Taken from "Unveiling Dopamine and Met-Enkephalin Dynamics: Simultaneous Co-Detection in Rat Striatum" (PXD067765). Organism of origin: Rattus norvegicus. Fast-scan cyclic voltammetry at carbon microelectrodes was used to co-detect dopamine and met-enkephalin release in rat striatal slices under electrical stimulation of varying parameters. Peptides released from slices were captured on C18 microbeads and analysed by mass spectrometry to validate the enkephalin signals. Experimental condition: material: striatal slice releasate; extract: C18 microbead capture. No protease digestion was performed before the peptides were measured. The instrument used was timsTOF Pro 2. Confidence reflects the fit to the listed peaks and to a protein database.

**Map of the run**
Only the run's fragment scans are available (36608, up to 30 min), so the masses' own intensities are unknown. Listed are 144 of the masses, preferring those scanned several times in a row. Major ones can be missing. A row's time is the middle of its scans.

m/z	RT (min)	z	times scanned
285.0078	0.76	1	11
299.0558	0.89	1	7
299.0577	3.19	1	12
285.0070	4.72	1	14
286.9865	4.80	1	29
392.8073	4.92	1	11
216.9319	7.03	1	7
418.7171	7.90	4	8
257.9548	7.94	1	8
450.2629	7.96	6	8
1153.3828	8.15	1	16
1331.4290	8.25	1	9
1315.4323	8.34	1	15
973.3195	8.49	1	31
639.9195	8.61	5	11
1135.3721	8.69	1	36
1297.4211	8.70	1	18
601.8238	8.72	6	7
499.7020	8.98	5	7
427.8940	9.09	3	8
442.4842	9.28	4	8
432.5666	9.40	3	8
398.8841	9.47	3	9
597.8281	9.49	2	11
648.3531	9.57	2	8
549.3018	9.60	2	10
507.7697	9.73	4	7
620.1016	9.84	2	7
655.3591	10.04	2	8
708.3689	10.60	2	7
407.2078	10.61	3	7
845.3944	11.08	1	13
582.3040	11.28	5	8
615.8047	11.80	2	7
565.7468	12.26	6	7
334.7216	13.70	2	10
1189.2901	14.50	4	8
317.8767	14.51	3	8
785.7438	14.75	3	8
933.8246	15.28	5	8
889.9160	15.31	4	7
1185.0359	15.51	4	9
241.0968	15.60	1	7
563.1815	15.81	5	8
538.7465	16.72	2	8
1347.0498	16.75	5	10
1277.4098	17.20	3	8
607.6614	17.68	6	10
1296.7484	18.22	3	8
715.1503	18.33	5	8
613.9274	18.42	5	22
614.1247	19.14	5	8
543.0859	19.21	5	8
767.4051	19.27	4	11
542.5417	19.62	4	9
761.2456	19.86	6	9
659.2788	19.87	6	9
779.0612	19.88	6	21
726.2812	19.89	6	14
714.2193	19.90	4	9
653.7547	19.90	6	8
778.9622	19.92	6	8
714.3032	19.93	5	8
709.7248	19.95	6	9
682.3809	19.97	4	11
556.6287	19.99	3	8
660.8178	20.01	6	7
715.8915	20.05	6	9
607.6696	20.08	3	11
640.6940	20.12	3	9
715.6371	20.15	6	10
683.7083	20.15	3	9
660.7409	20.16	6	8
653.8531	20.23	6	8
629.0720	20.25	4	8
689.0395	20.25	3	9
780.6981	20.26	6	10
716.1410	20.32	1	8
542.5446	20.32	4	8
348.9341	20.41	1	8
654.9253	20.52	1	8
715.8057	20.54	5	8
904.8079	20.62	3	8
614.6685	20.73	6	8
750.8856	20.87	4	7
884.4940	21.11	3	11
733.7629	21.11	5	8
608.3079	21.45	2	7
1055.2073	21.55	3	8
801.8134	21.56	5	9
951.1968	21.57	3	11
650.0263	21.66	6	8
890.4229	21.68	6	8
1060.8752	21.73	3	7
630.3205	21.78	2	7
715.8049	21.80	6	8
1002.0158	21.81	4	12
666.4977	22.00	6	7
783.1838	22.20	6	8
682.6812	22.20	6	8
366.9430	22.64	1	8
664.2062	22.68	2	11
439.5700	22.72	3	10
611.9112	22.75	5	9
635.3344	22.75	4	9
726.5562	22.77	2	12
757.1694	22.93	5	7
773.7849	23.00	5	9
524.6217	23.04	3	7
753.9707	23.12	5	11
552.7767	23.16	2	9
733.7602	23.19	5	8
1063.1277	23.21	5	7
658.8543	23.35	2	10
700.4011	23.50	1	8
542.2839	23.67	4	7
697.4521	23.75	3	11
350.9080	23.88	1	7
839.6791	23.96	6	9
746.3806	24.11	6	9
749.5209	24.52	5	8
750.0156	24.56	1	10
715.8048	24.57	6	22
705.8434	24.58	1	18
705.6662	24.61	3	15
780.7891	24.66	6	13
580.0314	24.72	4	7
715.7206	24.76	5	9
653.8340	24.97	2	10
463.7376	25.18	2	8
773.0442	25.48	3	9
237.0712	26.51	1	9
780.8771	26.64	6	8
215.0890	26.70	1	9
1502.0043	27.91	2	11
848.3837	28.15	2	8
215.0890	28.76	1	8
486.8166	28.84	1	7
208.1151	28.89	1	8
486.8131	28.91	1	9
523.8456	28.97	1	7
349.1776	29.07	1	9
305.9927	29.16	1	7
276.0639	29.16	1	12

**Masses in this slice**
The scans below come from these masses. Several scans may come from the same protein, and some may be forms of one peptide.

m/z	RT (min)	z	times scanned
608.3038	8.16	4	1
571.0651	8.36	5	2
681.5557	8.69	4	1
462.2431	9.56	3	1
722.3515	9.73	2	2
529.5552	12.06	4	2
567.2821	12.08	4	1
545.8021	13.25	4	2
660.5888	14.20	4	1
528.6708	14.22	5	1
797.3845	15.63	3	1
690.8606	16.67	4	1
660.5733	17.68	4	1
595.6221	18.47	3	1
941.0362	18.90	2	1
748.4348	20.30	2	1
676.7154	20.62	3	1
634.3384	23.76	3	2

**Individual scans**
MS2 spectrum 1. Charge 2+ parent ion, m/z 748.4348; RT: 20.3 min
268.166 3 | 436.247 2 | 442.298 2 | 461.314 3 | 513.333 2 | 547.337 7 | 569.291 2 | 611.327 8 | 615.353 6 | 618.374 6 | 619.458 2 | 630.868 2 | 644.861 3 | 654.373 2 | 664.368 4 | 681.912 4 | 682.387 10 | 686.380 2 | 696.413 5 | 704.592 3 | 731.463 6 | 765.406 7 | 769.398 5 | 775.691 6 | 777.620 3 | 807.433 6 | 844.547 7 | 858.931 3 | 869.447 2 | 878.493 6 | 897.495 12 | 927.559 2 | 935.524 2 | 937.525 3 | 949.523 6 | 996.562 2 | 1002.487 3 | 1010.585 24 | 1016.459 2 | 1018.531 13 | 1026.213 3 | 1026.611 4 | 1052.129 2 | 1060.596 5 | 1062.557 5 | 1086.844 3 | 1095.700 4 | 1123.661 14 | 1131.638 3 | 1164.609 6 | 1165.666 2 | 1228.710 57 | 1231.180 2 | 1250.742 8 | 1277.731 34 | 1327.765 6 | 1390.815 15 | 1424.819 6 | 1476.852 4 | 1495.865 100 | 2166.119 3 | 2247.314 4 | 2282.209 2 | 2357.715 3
Peptide call: APVPASELLASKILS
Estimated probability: 99%
Next best: none in contention
From: Plectin (Plec, P30427)
Fragment annotation: 1495.865 -> p, 1228.710 -> y12, 1277.731 -> b13, 1390.815 -> b14, 1018.531 -> b11-H2O, 611.327 -> PASELL internal, 844.547 -> y8, 765.406 -> b8, 547.337 -> y5, 1327.765 -> y13, 1424.819 -> y14, 949.523 -> b10, 618.374 -> y6, 878.493 -> b9, 731.463 -> y7, 1060.596 -> y10, 1131.638 -> y11, 268.166 -> b3, 436.247 -> b5, 442.298 -> y4-H2O, 630.868 -> b13-NH3(2+)

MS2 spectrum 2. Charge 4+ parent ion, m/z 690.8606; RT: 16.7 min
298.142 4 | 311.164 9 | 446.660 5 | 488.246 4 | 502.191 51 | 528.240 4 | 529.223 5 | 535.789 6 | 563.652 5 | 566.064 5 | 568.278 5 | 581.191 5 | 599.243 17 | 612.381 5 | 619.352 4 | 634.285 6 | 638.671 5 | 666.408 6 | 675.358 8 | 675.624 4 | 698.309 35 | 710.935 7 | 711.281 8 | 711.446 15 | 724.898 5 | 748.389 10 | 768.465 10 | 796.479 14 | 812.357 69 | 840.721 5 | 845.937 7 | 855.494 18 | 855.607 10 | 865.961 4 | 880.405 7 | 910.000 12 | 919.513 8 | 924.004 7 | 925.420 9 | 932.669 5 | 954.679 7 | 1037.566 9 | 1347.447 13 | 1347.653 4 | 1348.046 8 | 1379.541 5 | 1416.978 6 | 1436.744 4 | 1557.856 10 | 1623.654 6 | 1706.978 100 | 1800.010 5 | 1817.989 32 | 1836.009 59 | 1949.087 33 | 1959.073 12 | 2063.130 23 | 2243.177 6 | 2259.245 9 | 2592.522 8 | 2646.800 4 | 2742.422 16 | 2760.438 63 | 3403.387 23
Peptide call: M(ox)PQEPVNIEDGDSYSKVIKRVVLK
Estimated probability: 90%
Next best: none in contention
From: Ankyrin 2 (Ank2, F1M5N3)
Fragment annotation: 1706.978 -> y15, 812.357 -> b7, 2760.438 -> p, 1836.009 -> y16, 502.191 -> b4, 698.309 -> b6, 1949.087 -> y17, 1817.989 -> y16-H2O, 2063.130 -> y18, 599.243 -> b5, 796.479 -> y14(2+), 910.000 -> y16-NH3(2+), 855.607 -> y7, 311.164 -> PVN internal, 2259.245 -> y20, 954.679 -> y8

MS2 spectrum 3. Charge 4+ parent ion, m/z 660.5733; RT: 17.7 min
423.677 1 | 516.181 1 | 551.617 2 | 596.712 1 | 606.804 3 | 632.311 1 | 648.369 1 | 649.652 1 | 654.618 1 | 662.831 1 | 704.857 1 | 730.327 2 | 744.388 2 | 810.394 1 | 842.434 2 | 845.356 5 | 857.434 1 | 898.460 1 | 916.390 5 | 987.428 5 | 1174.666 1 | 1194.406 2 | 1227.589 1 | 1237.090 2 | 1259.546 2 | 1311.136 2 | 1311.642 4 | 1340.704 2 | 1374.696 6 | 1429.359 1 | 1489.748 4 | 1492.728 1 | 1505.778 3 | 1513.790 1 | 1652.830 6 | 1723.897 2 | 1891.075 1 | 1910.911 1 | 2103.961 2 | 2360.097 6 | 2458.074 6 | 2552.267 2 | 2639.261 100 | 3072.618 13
Peptide call: SEIREDDAAFEARVKEEEQKIF
Estimated probability: 90%
Next best: none in contention
From: Ankyrin 2 (Ank2, F1M5N3)
Fragment annotation: 2639.261 -> p, 1652.830 -> y13, 987.428 -> b9, 845.356 -> b7, 916.390 -> b8, 1505.778 -> y12, 2552.267 -> y21, 1723.897 -> y14, 730.327 -> b6, 744.388 -> y12-H2O(2+), 551.617 -> y13(3+)

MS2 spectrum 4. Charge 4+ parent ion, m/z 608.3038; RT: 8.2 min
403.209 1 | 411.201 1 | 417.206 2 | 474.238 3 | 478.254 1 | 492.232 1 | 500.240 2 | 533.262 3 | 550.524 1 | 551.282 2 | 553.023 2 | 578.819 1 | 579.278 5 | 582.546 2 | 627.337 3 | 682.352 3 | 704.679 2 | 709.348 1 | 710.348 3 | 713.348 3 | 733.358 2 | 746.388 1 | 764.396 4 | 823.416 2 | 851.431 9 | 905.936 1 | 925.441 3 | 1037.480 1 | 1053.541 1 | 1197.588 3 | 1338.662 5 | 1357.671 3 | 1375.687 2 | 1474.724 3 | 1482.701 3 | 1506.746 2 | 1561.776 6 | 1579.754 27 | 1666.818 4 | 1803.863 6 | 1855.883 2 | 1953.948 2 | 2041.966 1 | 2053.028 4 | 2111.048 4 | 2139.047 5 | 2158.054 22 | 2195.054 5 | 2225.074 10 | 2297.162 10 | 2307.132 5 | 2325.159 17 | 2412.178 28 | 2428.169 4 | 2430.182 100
Peptide call: SGKPEKHSPGSPSTKNERHSPVS
Estimated probability: 99%
Next best: none in contention
From: Ankyrin 2 (Ank2, F1M5N3)
Fragment annotation: 2430.182 -> p, 1579.754 -> y15, 2158.054 -> y20, 2325.159 -> b22, 2297.162 -> a22, 851.431 -> b8, 1561.776 -> y15-H2O, 1803.863 -> y17, 579.278 -> PEKHS internal, 2307.132 -> b22-H2O, 1338.662 -> y12, 1666.818 -> y16, 2111.048 -> b20-H2O, 764.396 -> b7, 713.348 -> y13(2+), 925.441 -> y8, 710.348 -> b20(3+), 627.337 -> b6, 682.352 -> y6, 1482.701 -> y14, 733.358 -> y14-NH3(2+), 417.206 -> b8-H2O(2+), 1053.541 -> y9, 2041.966 -> b19, 746.388 -> b7-H2O, 478.254 -> RHSP internal

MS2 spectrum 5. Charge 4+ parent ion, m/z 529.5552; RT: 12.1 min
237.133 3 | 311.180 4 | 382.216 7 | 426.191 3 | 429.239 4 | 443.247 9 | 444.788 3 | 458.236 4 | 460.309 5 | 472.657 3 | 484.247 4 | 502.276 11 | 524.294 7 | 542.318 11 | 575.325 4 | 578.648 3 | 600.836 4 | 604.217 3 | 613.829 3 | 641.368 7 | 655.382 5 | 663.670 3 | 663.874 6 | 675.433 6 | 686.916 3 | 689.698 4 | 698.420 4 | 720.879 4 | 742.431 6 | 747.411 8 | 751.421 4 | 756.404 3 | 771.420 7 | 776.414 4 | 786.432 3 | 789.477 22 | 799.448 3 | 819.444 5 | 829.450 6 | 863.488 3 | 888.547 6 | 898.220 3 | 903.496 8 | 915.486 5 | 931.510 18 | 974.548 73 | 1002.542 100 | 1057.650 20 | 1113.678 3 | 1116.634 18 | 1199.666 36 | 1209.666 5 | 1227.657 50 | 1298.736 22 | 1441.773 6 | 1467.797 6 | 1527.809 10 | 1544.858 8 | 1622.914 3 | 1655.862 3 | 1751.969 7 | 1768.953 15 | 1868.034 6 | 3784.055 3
Peptide call: RAPGPPRAAGAPQVNSKLVTK
Estimated probability: 99%
Next best: none in contention
From: Neurabin-2 (Ppp1r9b, O35274)
Fragment annotation: 1002.542 -> b11, 974.548 -> a11, 1227.657 -> b13, 1199.666 -> a13, 789.477 -> y7, 931.510 -> b10, 1768.953 -> b18, 1527.809 -> b16, 524.294 -> PRAAGA internal, 382.216 -> b4, 1751.969 -> b18-NH3, 1868.034 -> b19, 675.433 -> y6, 663.874 -> b14(2+), 888.547 -> y8, 819.444 -> b17-H2O(2+), 1209.666 -> b13-H2O, 460.309 -> y4, 720.879 -> b15(2+), 429.239 -> b9-NH3(2+), 311.180 -> b10(3+), 578.648 -> y17(3+), 786.432 -> b8-NH3, 1113.678 -> y10, 1655.862 -> b17, 444.788 -> y8(2+)

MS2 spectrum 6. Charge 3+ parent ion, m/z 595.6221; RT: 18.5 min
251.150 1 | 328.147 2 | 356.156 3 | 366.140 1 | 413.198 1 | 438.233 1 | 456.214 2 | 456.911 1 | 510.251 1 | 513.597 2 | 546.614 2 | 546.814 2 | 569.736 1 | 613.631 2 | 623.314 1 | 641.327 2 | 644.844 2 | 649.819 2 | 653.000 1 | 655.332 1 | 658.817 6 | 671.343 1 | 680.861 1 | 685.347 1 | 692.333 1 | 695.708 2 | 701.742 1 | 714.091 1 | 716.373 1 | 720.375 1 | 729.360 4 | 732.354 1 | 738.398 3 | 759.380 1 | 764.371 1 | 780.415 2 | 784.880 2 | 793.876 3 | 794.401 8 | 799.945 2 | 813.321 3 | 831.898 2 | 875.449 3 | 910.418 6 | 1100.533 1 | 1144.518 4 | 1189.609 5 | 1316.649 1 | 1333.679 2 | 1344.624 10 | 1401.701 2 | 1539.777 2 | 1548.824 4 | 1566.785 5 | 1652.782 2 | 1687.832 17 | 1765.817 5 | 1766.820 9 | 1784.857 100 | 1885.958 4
Peptide call: PTELSLPHPDTQIHAE
Estimated probability: 99%
Next best: none in contention
From: Rho GTPase activating protein 32 (Arhgap32, A0ABK0LN08)
Fragment annotation: 1784.857 -> p, 1687.832 -> y15, 1344.624 -> y12, 910.418 -> y8, 658.817 -> b12(2+), 1566.785 -> b14, 729.360 -> y13(2+), 1548.824 -> b14-H2O, 1144.518 -> y10, 875.449 -> b8, 793.876 -> y14(2+), 356.156 -> y3, 738.398 -> b7, 328.147 -> b3, 649.819 -> b12-H2O(2+), 641.327 -> b6, 784.880 -> y14-H2O(2+), 623.314 -> b6-H2O, 438.233 -> b8(2+), 692.333 -> PDTQIH internal, 720.375 -> b7-H2O, 1316.649 -> b12, 510.251 -> b5-H2O

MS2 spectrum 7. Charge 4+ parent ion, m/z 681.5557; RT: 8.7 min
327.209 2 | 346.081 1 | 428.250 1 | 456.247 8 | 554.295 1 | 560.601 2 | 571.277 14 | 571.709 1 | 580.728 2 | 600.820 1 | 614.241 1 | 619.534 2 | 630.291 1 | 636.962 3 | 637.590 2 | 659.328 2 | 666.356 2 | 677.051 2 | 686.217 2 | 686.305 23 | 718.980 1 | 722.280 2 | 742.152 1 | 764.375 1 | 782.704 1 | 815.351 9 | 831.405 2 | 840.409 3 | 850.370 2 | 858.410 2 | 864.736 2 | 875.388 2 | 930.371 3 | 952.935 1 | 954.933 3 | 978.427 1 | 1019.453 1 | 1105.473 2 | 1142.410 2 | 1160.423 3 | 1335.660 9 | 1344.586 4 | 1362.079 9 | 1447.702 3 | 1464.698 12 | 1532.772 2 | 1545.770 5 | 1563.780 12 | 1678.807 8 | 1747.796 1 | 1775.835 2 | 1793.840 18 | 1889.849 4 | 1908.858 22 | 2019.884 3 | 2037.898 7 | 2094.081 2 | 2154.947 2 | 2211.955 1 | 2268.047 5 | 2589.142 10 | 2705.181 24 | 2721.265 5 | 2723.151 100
Peptide call: RVAEDDEDDDVETKKQKKTDEDD
Estimated probability: 99%
Next best: none in contention
From: Prothymosin alpha (Ptma, P06302)
Fragment annotation: 686.305 -> b6, 1908.858 -> y16, 1793.840 -> y15, 571.277 -> b5, 1563.780 -> y13, 1464.698 -> y12, 1335.660 -> y11, 815.351 -> b7, 1678.807 -> y14, 456.247 -> b4, 2037.898 -> y17, 1545.770 -> y13-H2O, 930.371 -> b8, 636.962 -> y16(3+), 1447.702 -> y12-NH3, 1160.423 -> b10, 954.933 -> y16(2+), 2019.884 -> y17-H2O, 327.209 -> b3, 831.405 -> y14-NH3(2+), 850.370 -> y7, 659.328 -> y11-H2O(2+), 677.051 -> p-H2O(4+), 722.280 -> y6, 1142.410 -> b10-H2O, 1775.835 -> y15-H2O, 580.728 -> b10(2+), 978.427 -> y8, 1019.453 -> y17(2+), 346.081 -> DDD internal, 782.704 -> b20(3+), 571.709 -> b10-H2O(2+)

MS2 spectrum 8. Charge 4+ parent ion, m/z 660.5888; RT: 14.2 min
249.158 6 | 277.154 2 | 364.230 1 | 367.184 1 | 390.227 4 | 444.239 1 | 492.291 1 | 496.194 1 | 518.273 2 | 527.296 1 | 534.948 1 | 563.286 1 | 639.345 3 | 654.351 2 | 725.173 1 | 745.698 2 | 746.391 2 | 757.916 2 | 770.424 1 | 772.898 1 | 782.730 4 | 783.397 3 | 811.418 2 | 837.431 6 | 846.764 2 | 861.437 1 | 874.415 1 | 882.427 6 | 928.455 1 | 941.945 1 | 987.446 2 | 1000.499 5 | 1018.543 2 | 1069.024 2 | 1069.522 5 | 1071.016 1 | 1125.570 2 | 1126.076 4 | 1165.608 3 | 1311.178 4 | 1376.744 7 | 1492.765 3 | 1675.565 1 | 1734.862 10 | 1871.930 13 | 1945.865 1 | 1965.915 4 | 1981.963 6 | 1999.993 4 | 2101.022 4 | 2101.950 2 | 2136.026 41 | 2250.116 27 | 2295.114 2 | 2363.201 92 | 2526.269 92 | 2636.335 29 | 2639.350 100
Peptide call: IYLIHQHNEDVLEYKRRNGLE
Estimated probability: 99%
Next best: none in contention
From: NADH dehydrogenase [ubiquinone] 1 subunit C1, mitochondrial (Ndufc1, A6JV65)
Fragment annotation: 2639.350 -> p, 2526.269 -> y20, 2363.201 -> y19, 2250.116 -> y18, 1871.930 -> y15, 1734.862 -> y14, 1376.744 -> y11, 1981.963 -> y16-H2O, 249.158 -> a2, 1000.499 -> y16(2+), 1999.993 -> y16, 1126.076 -> y18(2+) M+1, 390.227 -> b3, 639.345 -> y10(2+), 518.273 -> y8(2+), 746.391 -> y12(2+), 1069.024 -> y17(2+), 1018.543 -> y8-NH3, 1125.570 -> y18(2+), 277.154 -> b2, 444.239 -> b7-H2O(2+), 527.296 -> YLIH internal, 563.286 -> y18(4+), 364.230 -> LIH internal, 492.291 -> LIHQ internal

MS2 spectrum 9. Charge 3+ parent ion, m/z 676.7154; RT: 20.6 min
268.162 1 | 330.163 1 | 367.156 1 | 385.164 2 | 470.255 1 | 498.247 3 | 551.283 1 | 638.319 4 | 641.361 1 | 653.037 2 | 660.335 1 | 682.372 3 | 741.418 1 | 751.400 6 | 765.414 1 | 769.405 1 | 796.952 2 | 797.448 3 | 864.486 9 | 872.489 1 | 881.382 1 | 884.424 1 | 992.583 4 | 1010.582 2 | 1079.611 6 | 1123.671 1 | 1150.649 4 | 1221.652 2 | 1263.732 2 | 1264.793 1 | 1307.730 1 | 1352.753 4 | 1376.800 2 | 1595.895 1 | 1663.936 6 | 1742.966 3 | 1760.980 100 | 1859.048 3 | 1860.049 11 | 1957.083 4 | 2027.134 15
Compared with scan 1, the neutral mass is about 532.27 Da heavier. Recurring here: that scan's b3 and b8. Shifted by that mass: scan 1's y5 to 1079.611 (y9 here), y6 to 1150.649 (y10 here), y7 to 1263.732 (y11 here), y8 to 1376.800 (y12 here), y11 to 1663.936 (y15 here).
Peptide call: APVPASELLASKILSRTQF
Estimated probability: 99%
Next best: none in contention
From: Plectin (Plec, P30427)
Fragment annotation: 1760.980 -> y16, 1860.049 -> y17, 864.486 -> y7, 751.400 -> y6, 1663.936 -> y15, 1079.611 -> y9, 1150.649 -> y10, 638.319 -> y5, 1957.083 -> y18, 992.583 -> y8, 797.448 -> y14(2+) M+1, 498.247 -> PASEL internal, 1742.966 -> y16-H2O, 1376.800 -> y12, 796.952 -> y14(2+), 1263.732 -> y11, 385.164 -> PASE internal, 653.037 -> y18(3+), 268.162 -> b3, 872.489 -> y16-NH3(2+), 551.283 -> y4, 330.163 -> SEL internal, 765.414 -> b8

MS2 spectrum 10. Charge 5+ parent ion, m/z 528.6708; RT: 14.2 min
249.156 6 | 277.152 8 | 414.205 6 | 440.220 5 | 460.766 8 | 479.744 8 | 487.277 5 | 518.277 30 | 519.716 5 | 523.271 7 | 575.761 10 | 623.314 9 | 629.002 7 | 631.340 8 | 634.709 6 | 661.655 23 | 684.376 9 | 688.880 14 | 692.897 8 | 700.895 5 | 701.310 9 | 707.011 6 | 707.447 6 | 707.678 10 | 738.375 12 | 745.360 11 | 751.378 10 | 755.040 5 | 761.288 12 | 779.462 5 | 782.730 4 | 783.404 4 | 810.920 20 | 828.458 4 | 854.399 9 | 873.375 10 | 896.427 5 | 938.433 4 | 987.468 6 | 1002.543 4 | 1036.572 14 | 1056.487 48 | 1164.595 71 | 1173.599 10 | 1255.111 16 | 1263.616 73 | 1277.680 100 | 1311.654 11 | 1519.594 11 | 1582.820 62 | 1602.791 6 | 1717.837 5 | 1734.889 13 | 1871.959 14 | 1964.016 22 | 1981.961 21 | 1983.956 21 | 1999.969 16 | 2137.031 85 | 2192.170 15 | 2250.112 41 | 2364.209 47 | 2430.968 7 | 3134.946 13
Same neutral mass as scan 8, at another charge and at about the same time. Recurring here: that scan's b2, y8(2+), y14, y15, y16 and y18.
Peptide call: IYLIHQHNEDVLEYKRRNGLE
Estimated probability: 99%
Next best: none in contention
From: NADH dehydrogenase [ubiquinone] 1 subunit C1, mitochondrial (Ndufc1, A6JV65)
Fragment annotation: 1277.680 -> y10, 2137.031 -> y17, 1263.616 -> b10, 1164.595 -> y9, 2250.112 -> y18, 518.277 -> y8(2+), 1981.961 -> y16-H2O, 810.920 -> y13(2+), 1255.111 -> y20-NH3(2+), 1999.969 -> y16, 1871.959 -> y15, 688.880 -> y11(2+), 1734.889 -> y14, 738.375 -> b12(2+), 1173.599 -> y19-NH3(2+), 623.314 -> b10-H2O(2+), 277.152 -> b2, 249.156 -> a2, 414.205 -> y4-H2O, 1602.791 -> y13-H2O, 1717.837 -> y14-NH3

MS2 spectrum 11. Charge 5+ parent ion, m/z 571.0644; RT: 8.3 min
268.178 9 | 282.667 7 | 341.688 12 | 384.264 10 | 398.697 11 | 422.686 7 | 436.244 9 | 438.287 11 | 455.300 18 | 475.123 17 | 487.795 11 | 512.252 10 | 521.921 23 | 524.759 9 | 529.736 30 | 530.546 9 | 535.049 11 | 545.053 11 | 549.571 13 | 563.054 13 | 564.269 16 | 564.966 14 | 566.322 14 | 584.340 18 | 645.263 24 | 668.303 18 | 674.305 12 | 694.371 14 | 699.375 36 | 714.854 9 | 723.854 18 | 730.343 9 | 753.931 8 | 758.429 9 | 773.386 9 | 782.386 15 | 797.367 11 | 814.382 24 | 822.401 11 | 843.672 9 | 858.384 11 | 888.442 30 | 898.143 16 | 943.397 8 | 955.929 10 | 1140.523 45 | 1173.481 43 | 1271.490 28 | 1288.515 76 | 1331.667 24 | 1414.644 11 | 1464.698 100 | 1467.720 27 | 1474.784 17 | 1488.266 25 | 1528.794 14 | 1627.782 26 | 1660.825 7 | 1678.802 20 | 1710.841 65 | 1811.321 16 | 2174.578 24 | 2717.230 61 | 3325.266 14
Relative to scan 7, the neutral mass is about 128.09 Da heavier. Recurring here: scan 7's y12 and y14. Shifted by that mass: that scan's b3 to 455.300 (b4 here), b4 to 584.340 (b5 here), b5 to 699.375 (b6 here), b6 to 814.382 (b7 here), b10 to 1288.515 (b11 here).
Peptide call: KRVAEDDEDDDVETKKQKKTDEDD
Estimated probability: 90%
Next best: none in contention
From: Prothymosin alpha (Ptma, P06302)
Fragment annotation: 1464.698 -> y12, 1288.515 -> b11, 1173.481 -> b10, 699.375 -> b6, 529.736 -> b9(2+), 1271.490 -> b11-NH3, 814.382 -> b7, 521.921 -> y13(3+), 1678.802 -> y14, 455.300 -> b4, 584.340 -> b5, 723.854 -> y12-H2O(2+), 475.123 -> y4-H2O, 782.386 -> y13(2+), 566.322 -> b5-H2O, 438.287 -> b4-NH3, 797.367 -> b7-NH3, 398.697 -> b7-H2O(2+), 384.264 -> b3, 268.178 -> b2-NH3, 773.386 -> y13-H2O(2+), 1660.825 -> y14-H2O

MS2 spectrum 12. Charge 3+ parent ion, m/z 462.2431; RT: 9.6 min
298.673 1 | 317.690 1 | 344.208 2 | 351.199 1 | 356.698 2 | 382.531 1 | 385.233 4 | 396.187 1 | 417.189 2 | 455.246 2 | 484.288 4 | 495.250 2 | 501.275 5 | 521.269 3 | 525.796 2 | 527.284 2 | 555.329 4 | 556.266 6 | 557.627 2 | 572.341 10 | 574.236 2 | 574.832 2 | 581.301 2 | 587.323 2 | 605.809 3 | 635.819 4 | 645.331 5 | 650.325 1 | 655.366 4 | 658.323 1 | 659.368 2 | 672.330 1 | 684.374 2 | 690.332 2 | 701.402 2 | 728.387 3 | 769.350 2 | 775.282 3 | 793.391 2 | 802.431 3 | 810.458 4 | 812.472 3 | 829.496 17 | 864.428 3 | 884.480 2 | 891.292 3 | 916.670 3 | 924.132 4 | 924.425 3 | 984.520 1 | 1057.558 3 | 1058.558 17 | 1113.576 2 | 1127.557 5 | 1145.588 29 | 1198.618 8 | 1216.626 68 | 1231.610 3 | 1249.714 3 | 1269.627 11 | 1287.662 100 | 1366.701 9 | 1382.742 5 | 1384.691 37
Peptide call: PAASGGDKEAVARR
Estimated probability: 99%
Next best: none in contention
From: Neurabin-2 (Ppp1r9b, O35274)
Fragment annotation: 1287.662 -> y13, 1216.626 -> y12, 1145.588 -> y11, 829.496 -> y7, 1058.558 -> y10, 1269.627 -> y13-H2O, 572.341 -> y5, 1198.618 -> y12-H2O, 1127.557 -> y11-H2O, 501.275 -> y9(2+), 484.288 -> y4-NH3, 555.329 -> y5-NH3, 385.233 -> y3-NH3, 635.819 -> y13-NH3(2+), 521.269 -> y10-NH3(2+), 605.809 -> b13(2+), 812.472 -> y7-NH3, 684.374 -> y6-NH3, 701.402 -> y6, 984.520 -> y9-NH3, 351.199 -> y6(2+), 382.531 -> y11(3+)

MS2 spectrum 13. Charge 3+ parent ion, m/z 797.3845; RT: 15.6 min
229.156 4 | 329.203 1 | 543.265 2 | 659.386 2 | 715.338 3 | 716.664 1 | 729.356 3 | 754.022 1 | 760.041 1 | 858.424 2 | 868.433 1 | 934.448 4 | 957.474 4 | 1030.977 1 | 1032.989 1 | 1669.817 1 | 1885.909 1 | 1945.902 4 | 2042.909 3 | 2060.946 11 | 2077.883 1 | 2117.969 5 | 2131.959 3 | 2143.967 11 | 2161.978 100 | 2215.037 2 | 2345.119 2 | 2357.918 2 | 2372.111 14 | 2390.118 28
Peptide call: LKSPSSEEVQGENAGREFDTPL
Estimated probability: 90%
Next best: none in contention
From: 1-phosphatidylinositol 4,5-bisphosphate phosphodiesterase beta-1 (Plcb1, P10687)
Fragment annotation: 2161.978 -> b20, 2390.118 -> p, 2060.946 -> b19, 2143.967 -> b20-H2O, 934.448 -> y8, 957.474 -> b9, 229.156 -> y2, 1945.902 -> b18, 2042.909 -> b19-H2O, 729.356 -> b7, 2131.959 -> y20-NH3, 543.265 -> b10(2+), 858.424 -> b8, 1030.977 -> b19(2+), 1669.817 -> b16, 329.203 -> b3

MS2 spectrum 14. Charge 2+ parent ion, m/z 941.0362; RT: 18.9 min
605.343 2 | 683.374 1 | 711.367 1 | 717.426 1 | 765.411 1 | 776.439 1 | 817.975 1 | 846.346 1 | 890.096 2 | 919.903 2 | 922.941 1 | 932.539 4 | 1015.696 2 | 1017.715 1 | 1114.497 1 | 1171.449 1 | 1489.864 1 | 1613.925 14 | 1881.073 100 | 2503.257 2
Against scan 9, this peptide measures about 147.07 Da lighter. Recurring here: scan 9's b8. Moved by the same mass: scan 9's y7 to 717.426 (y6 here), y9 to 932.539 (y8 here), y16 to 1613.925 (y15 here).
Peptide call: APVPASELLASKILSRTQ
Estimated probability: 60%
Next best: none in contention
From: Plectin (Plec, P30427), if the peptide is right
Fragment annotation: 1881.073 -> p, 1613.925 -> y15, 932.539 -> y8, 717.426 -> y6, 765.411 -> b8

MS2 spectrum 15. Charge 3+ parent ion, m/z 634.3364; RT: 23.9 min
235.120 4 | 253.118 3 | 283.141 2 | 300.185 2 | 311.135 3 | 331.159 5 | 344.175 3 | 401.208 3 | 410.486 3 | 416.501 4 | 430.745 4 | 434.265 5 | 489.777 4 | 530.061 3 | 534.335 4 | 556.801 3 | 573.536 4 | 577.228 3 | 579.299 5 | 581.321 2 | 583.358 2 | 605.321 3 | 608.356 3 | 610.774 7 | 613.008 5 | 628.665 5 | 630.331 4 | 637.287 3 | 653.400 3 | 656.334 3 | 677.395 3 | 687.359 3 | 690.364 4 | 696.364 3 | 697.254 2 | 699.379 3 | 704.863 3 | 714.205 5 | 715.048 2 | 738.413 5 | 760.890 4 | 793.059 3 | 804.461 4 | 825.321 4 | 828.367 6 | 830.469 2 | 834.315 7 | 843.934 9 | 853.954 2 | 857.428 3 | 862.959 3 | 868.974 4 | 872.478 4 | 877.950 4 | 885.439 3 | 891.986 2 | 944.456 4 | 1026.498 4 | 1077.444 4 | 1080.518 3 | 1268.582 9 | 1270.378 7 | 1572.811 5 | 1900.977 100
Peptide call: (ac)-ATLEKLM(ox)KAFESLKSF
Estimated probability: 70%
Next best: none in contention
From: Huntingtin (Q6RW62), if the peptide is right
Fragment annotation: 1900.977 -> p, 843.934 -> y14(2+), 628.665 -> p-NH3(3+), 613.008 -> p-CH4SO(3+), 760.890 -> b13(2+), 885.439 -> y15-H2O(2+), 857.428 -> y7, 253.118 -> y2, 581.321 -> y5, 300.185 -> a3

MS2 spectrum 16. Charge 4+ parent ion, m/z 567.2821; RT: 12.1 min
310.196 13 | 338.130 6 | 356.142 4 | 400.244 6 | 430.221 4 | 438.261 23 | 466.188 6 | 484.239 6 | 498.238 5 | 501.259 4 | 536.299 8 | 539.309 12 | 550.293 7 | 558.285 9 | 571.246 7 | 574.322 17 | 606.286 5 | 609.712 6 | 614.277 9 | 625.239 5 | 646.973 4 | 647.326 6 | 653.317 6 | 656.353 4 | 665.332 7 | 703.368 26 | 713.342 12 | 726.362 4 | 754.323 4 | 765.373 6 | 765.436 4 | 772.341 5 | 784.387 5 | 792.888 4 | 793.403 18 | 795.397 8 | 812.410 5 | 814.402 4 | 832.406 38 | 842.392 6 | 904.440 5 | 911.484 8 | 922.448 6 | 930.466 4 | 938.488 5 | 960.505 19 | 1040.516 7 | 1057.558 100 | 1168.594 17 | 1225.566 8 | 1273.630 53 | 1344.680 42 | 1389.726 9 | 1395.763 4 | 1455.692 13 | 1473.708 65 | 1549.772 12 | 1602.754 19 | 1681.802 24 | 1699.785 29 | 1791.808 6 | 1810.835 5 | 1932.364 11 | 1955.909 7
Peptide call: PIVQEPEEASEPKEESSPRK
Estimated probability: 99%
Next best: none in contention
From: Ankyrin 2 (Ank2, F1M5N3)
Fragment annotation: 1057.558 -> y9, 1473.708 -> y13, 1273.630 -> y11, 1344.680 -> y12, 832.406 -> y7, 1699.785 -> y15, 703.368 -> y6, 1681.802 -> y15-H2O, 438.261 -> b4, 1602.754 -> y14, 960.505 -> y8, 793.403 -> b7, 574.322 -> y5, 1168.594 -> y10-H2O, 1455.692 -> y13-H2O, 550.293 -> b5-NH3, 1040.516 -> y9-NH3, 922.448 -> b8, 338.130 -> EPE-H2O internal, 647.326 -> b6-NH3, 484.239 -> EPKE internal, 1810.835 -> y16-H2O, 904.440 -> b8-H2O, 814.402 -> y7-H2O, 356.142 -> EPE internal

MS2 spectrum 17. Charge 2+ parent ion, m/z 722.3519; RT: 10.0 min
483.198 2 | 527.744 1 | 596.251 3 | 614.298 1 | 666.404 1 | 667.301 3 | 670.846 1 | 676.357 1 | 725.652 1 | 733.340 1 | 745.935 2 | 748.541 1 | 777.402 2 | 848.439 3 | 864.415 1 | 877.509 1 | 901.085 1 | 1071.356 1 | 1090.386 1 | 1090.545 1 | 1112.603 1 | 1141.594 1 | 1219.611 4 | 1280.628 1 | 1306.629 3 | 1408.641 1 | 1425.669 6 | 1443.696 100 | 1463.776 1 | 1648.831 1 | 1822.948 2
Peptide call: HSEEIATSQAAATK
Estimated probability: 90%
Next best: none in contention
From: Plectin (Plec, P30427)
Fragment annotation: 1443.696 -> p, 1219.611 -> y12, 1306.629 -> y13, 596.251 -> b5, 667.301 -> b6, 848.439 -> y9, 777.402 -> y8, 527.744 -> b10(2+), 676.357 -> y7, 1090.545 -> y11

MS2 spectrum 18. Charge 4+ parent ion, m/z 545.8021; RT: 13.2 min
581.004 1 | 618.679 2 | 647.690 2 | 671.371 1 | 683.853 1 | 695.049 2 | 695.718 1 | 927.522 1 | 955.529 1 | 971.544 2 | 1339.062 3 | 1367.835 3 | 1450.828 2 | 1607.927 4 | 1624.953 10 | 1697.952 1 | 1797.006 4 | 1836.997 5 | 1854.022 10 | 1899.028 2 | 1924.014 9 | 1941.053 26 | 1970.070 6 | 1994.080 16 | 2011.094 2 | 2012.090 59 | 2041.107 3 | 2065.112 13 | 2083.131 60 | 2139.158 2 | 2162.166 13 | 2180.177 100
Against scan 12, the neutral mass is about 795.47 Da heavier. Moved by the same mass, divided by the ion's charge: that scan's y5 to 1367.835 (y11 here), y7 to 1624.953 (y13 here), y10 to 1854.022 (y16 here), y11 to 1941.053 (y17 here), y11(3+) to 647.690 (y17(3+) here).
Peptide call: PAASGGDKEAVARRLLRQER
Estimated probability: 90%
Next best: none in contention
From: Neurabin-2 (Ppp1r9b, O35274)
Fragment annotation: 2180.177 -> p, 2083.131 -> y19, 2012.090 -> y18, 1941.053 -> y17, 1994.080 -> y18-H2O, 2065.112 -> y19-H2O, 1624.953 -> y13, 1854.022 -> y16, 1924.014 -> y17-NH3, 1836.997 -> y16-NH3, 1607.927 -> y13-NH3, 1797.006 -> y15, 1367.835 -> y11, 695.049 -> y19(3+), 618.679 -> y16(3+), 647.690 -> y17(3+), 927.522 -> y16(2+), 671.371 -> y18(3+), 683.853 -> b14(2+)

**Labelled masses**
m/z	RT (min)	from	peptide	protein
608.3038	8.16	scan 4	SGKPEKHSPGSPSTKNERHSPVS	Ank2
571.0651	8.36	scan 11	KRVAEDDEDDDVETKKQKKTDEDD	Ptma
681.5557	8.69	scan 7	RVAEDDEDDDVETKKQKKTDEDD	Ptma
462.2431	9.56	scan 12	PAASGGDKEAVARR	Ppp1r9b
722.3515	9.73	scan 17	HSEEIATSQAAATK	Plec
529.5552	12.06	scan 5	RAPGPPRAAGAPQVNSKLVTK	Ppp1r9b
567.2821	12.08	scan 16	PIVQEPEEASEPKEESSPRK	Ank2
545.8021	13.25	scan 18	PAASGGDKEAVARRLLRQER	Ppp1r9b
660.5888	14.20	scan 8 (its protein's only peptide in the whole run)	IYLIHQHNEDVLEYKRRNGLE	Ndufc1 (rests on one peptide)
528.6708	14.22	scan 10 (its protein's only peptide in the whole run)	IYLIHQHNEDVLEYKRRNGLE	Ndufc1 (rests on one peptide)
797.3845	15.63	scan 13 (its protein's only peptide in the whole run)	LKSPSSEEVQGENAGREFDTPL	Plcb1 (rests on one peptide)
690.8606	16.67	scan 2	M(ox)PQEPVNIEDGDSYSKVIKRVVLK	Ank2
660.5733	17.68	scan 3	SEIREDDAAFEARVKEEEQKIF	Ank2
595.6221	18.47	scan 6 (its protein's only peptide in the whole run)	PTELSLPHPDTQIHAE	Arhgap32 (rests on one peptide)
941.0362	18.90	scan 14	APVPASELLASKILSRTQ (uncertain)	Plec, if the peptide is right
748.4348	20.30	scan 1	APVPASELLASKILS	Plec
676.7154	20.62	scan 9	APVPASELLASKILSRTQF	Plec
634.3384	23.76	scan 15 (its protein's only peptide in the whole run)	(ac)-ATLEKLM(ox)KAFESLKSF (uncertain)	Huntingtin (Q6RW62), if the peptide is right (rests on one peptide)

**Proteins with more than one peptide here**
- Scans 1, 9 and 17: 3 peptides of Plectin (Plec, P30427). These scans cover residues 2751-2764 and 3450-3468 of its 4687 residues. Scan 14 may belong here too.
- Scans 2, 3, 4 and 16: 4 peptides of Ankyrin 2 (Ank2, F1M5N3). These scans cover residues 1828-1850, 3005-3026, 3767-3786 and 3866-3889 of its 4017 residues.
- Scans 5, 12 and 18: 3 peptides of Neurabin-2 (Ppp1r9b, O35274). These scans cover residues 156-175 and 226-246 of its 817 residues.
- Scans 7 and 11: 2 peptides of Prothymosin alpha (Ptma, P06302). These scans cover residues 89-112 of its 112 residues.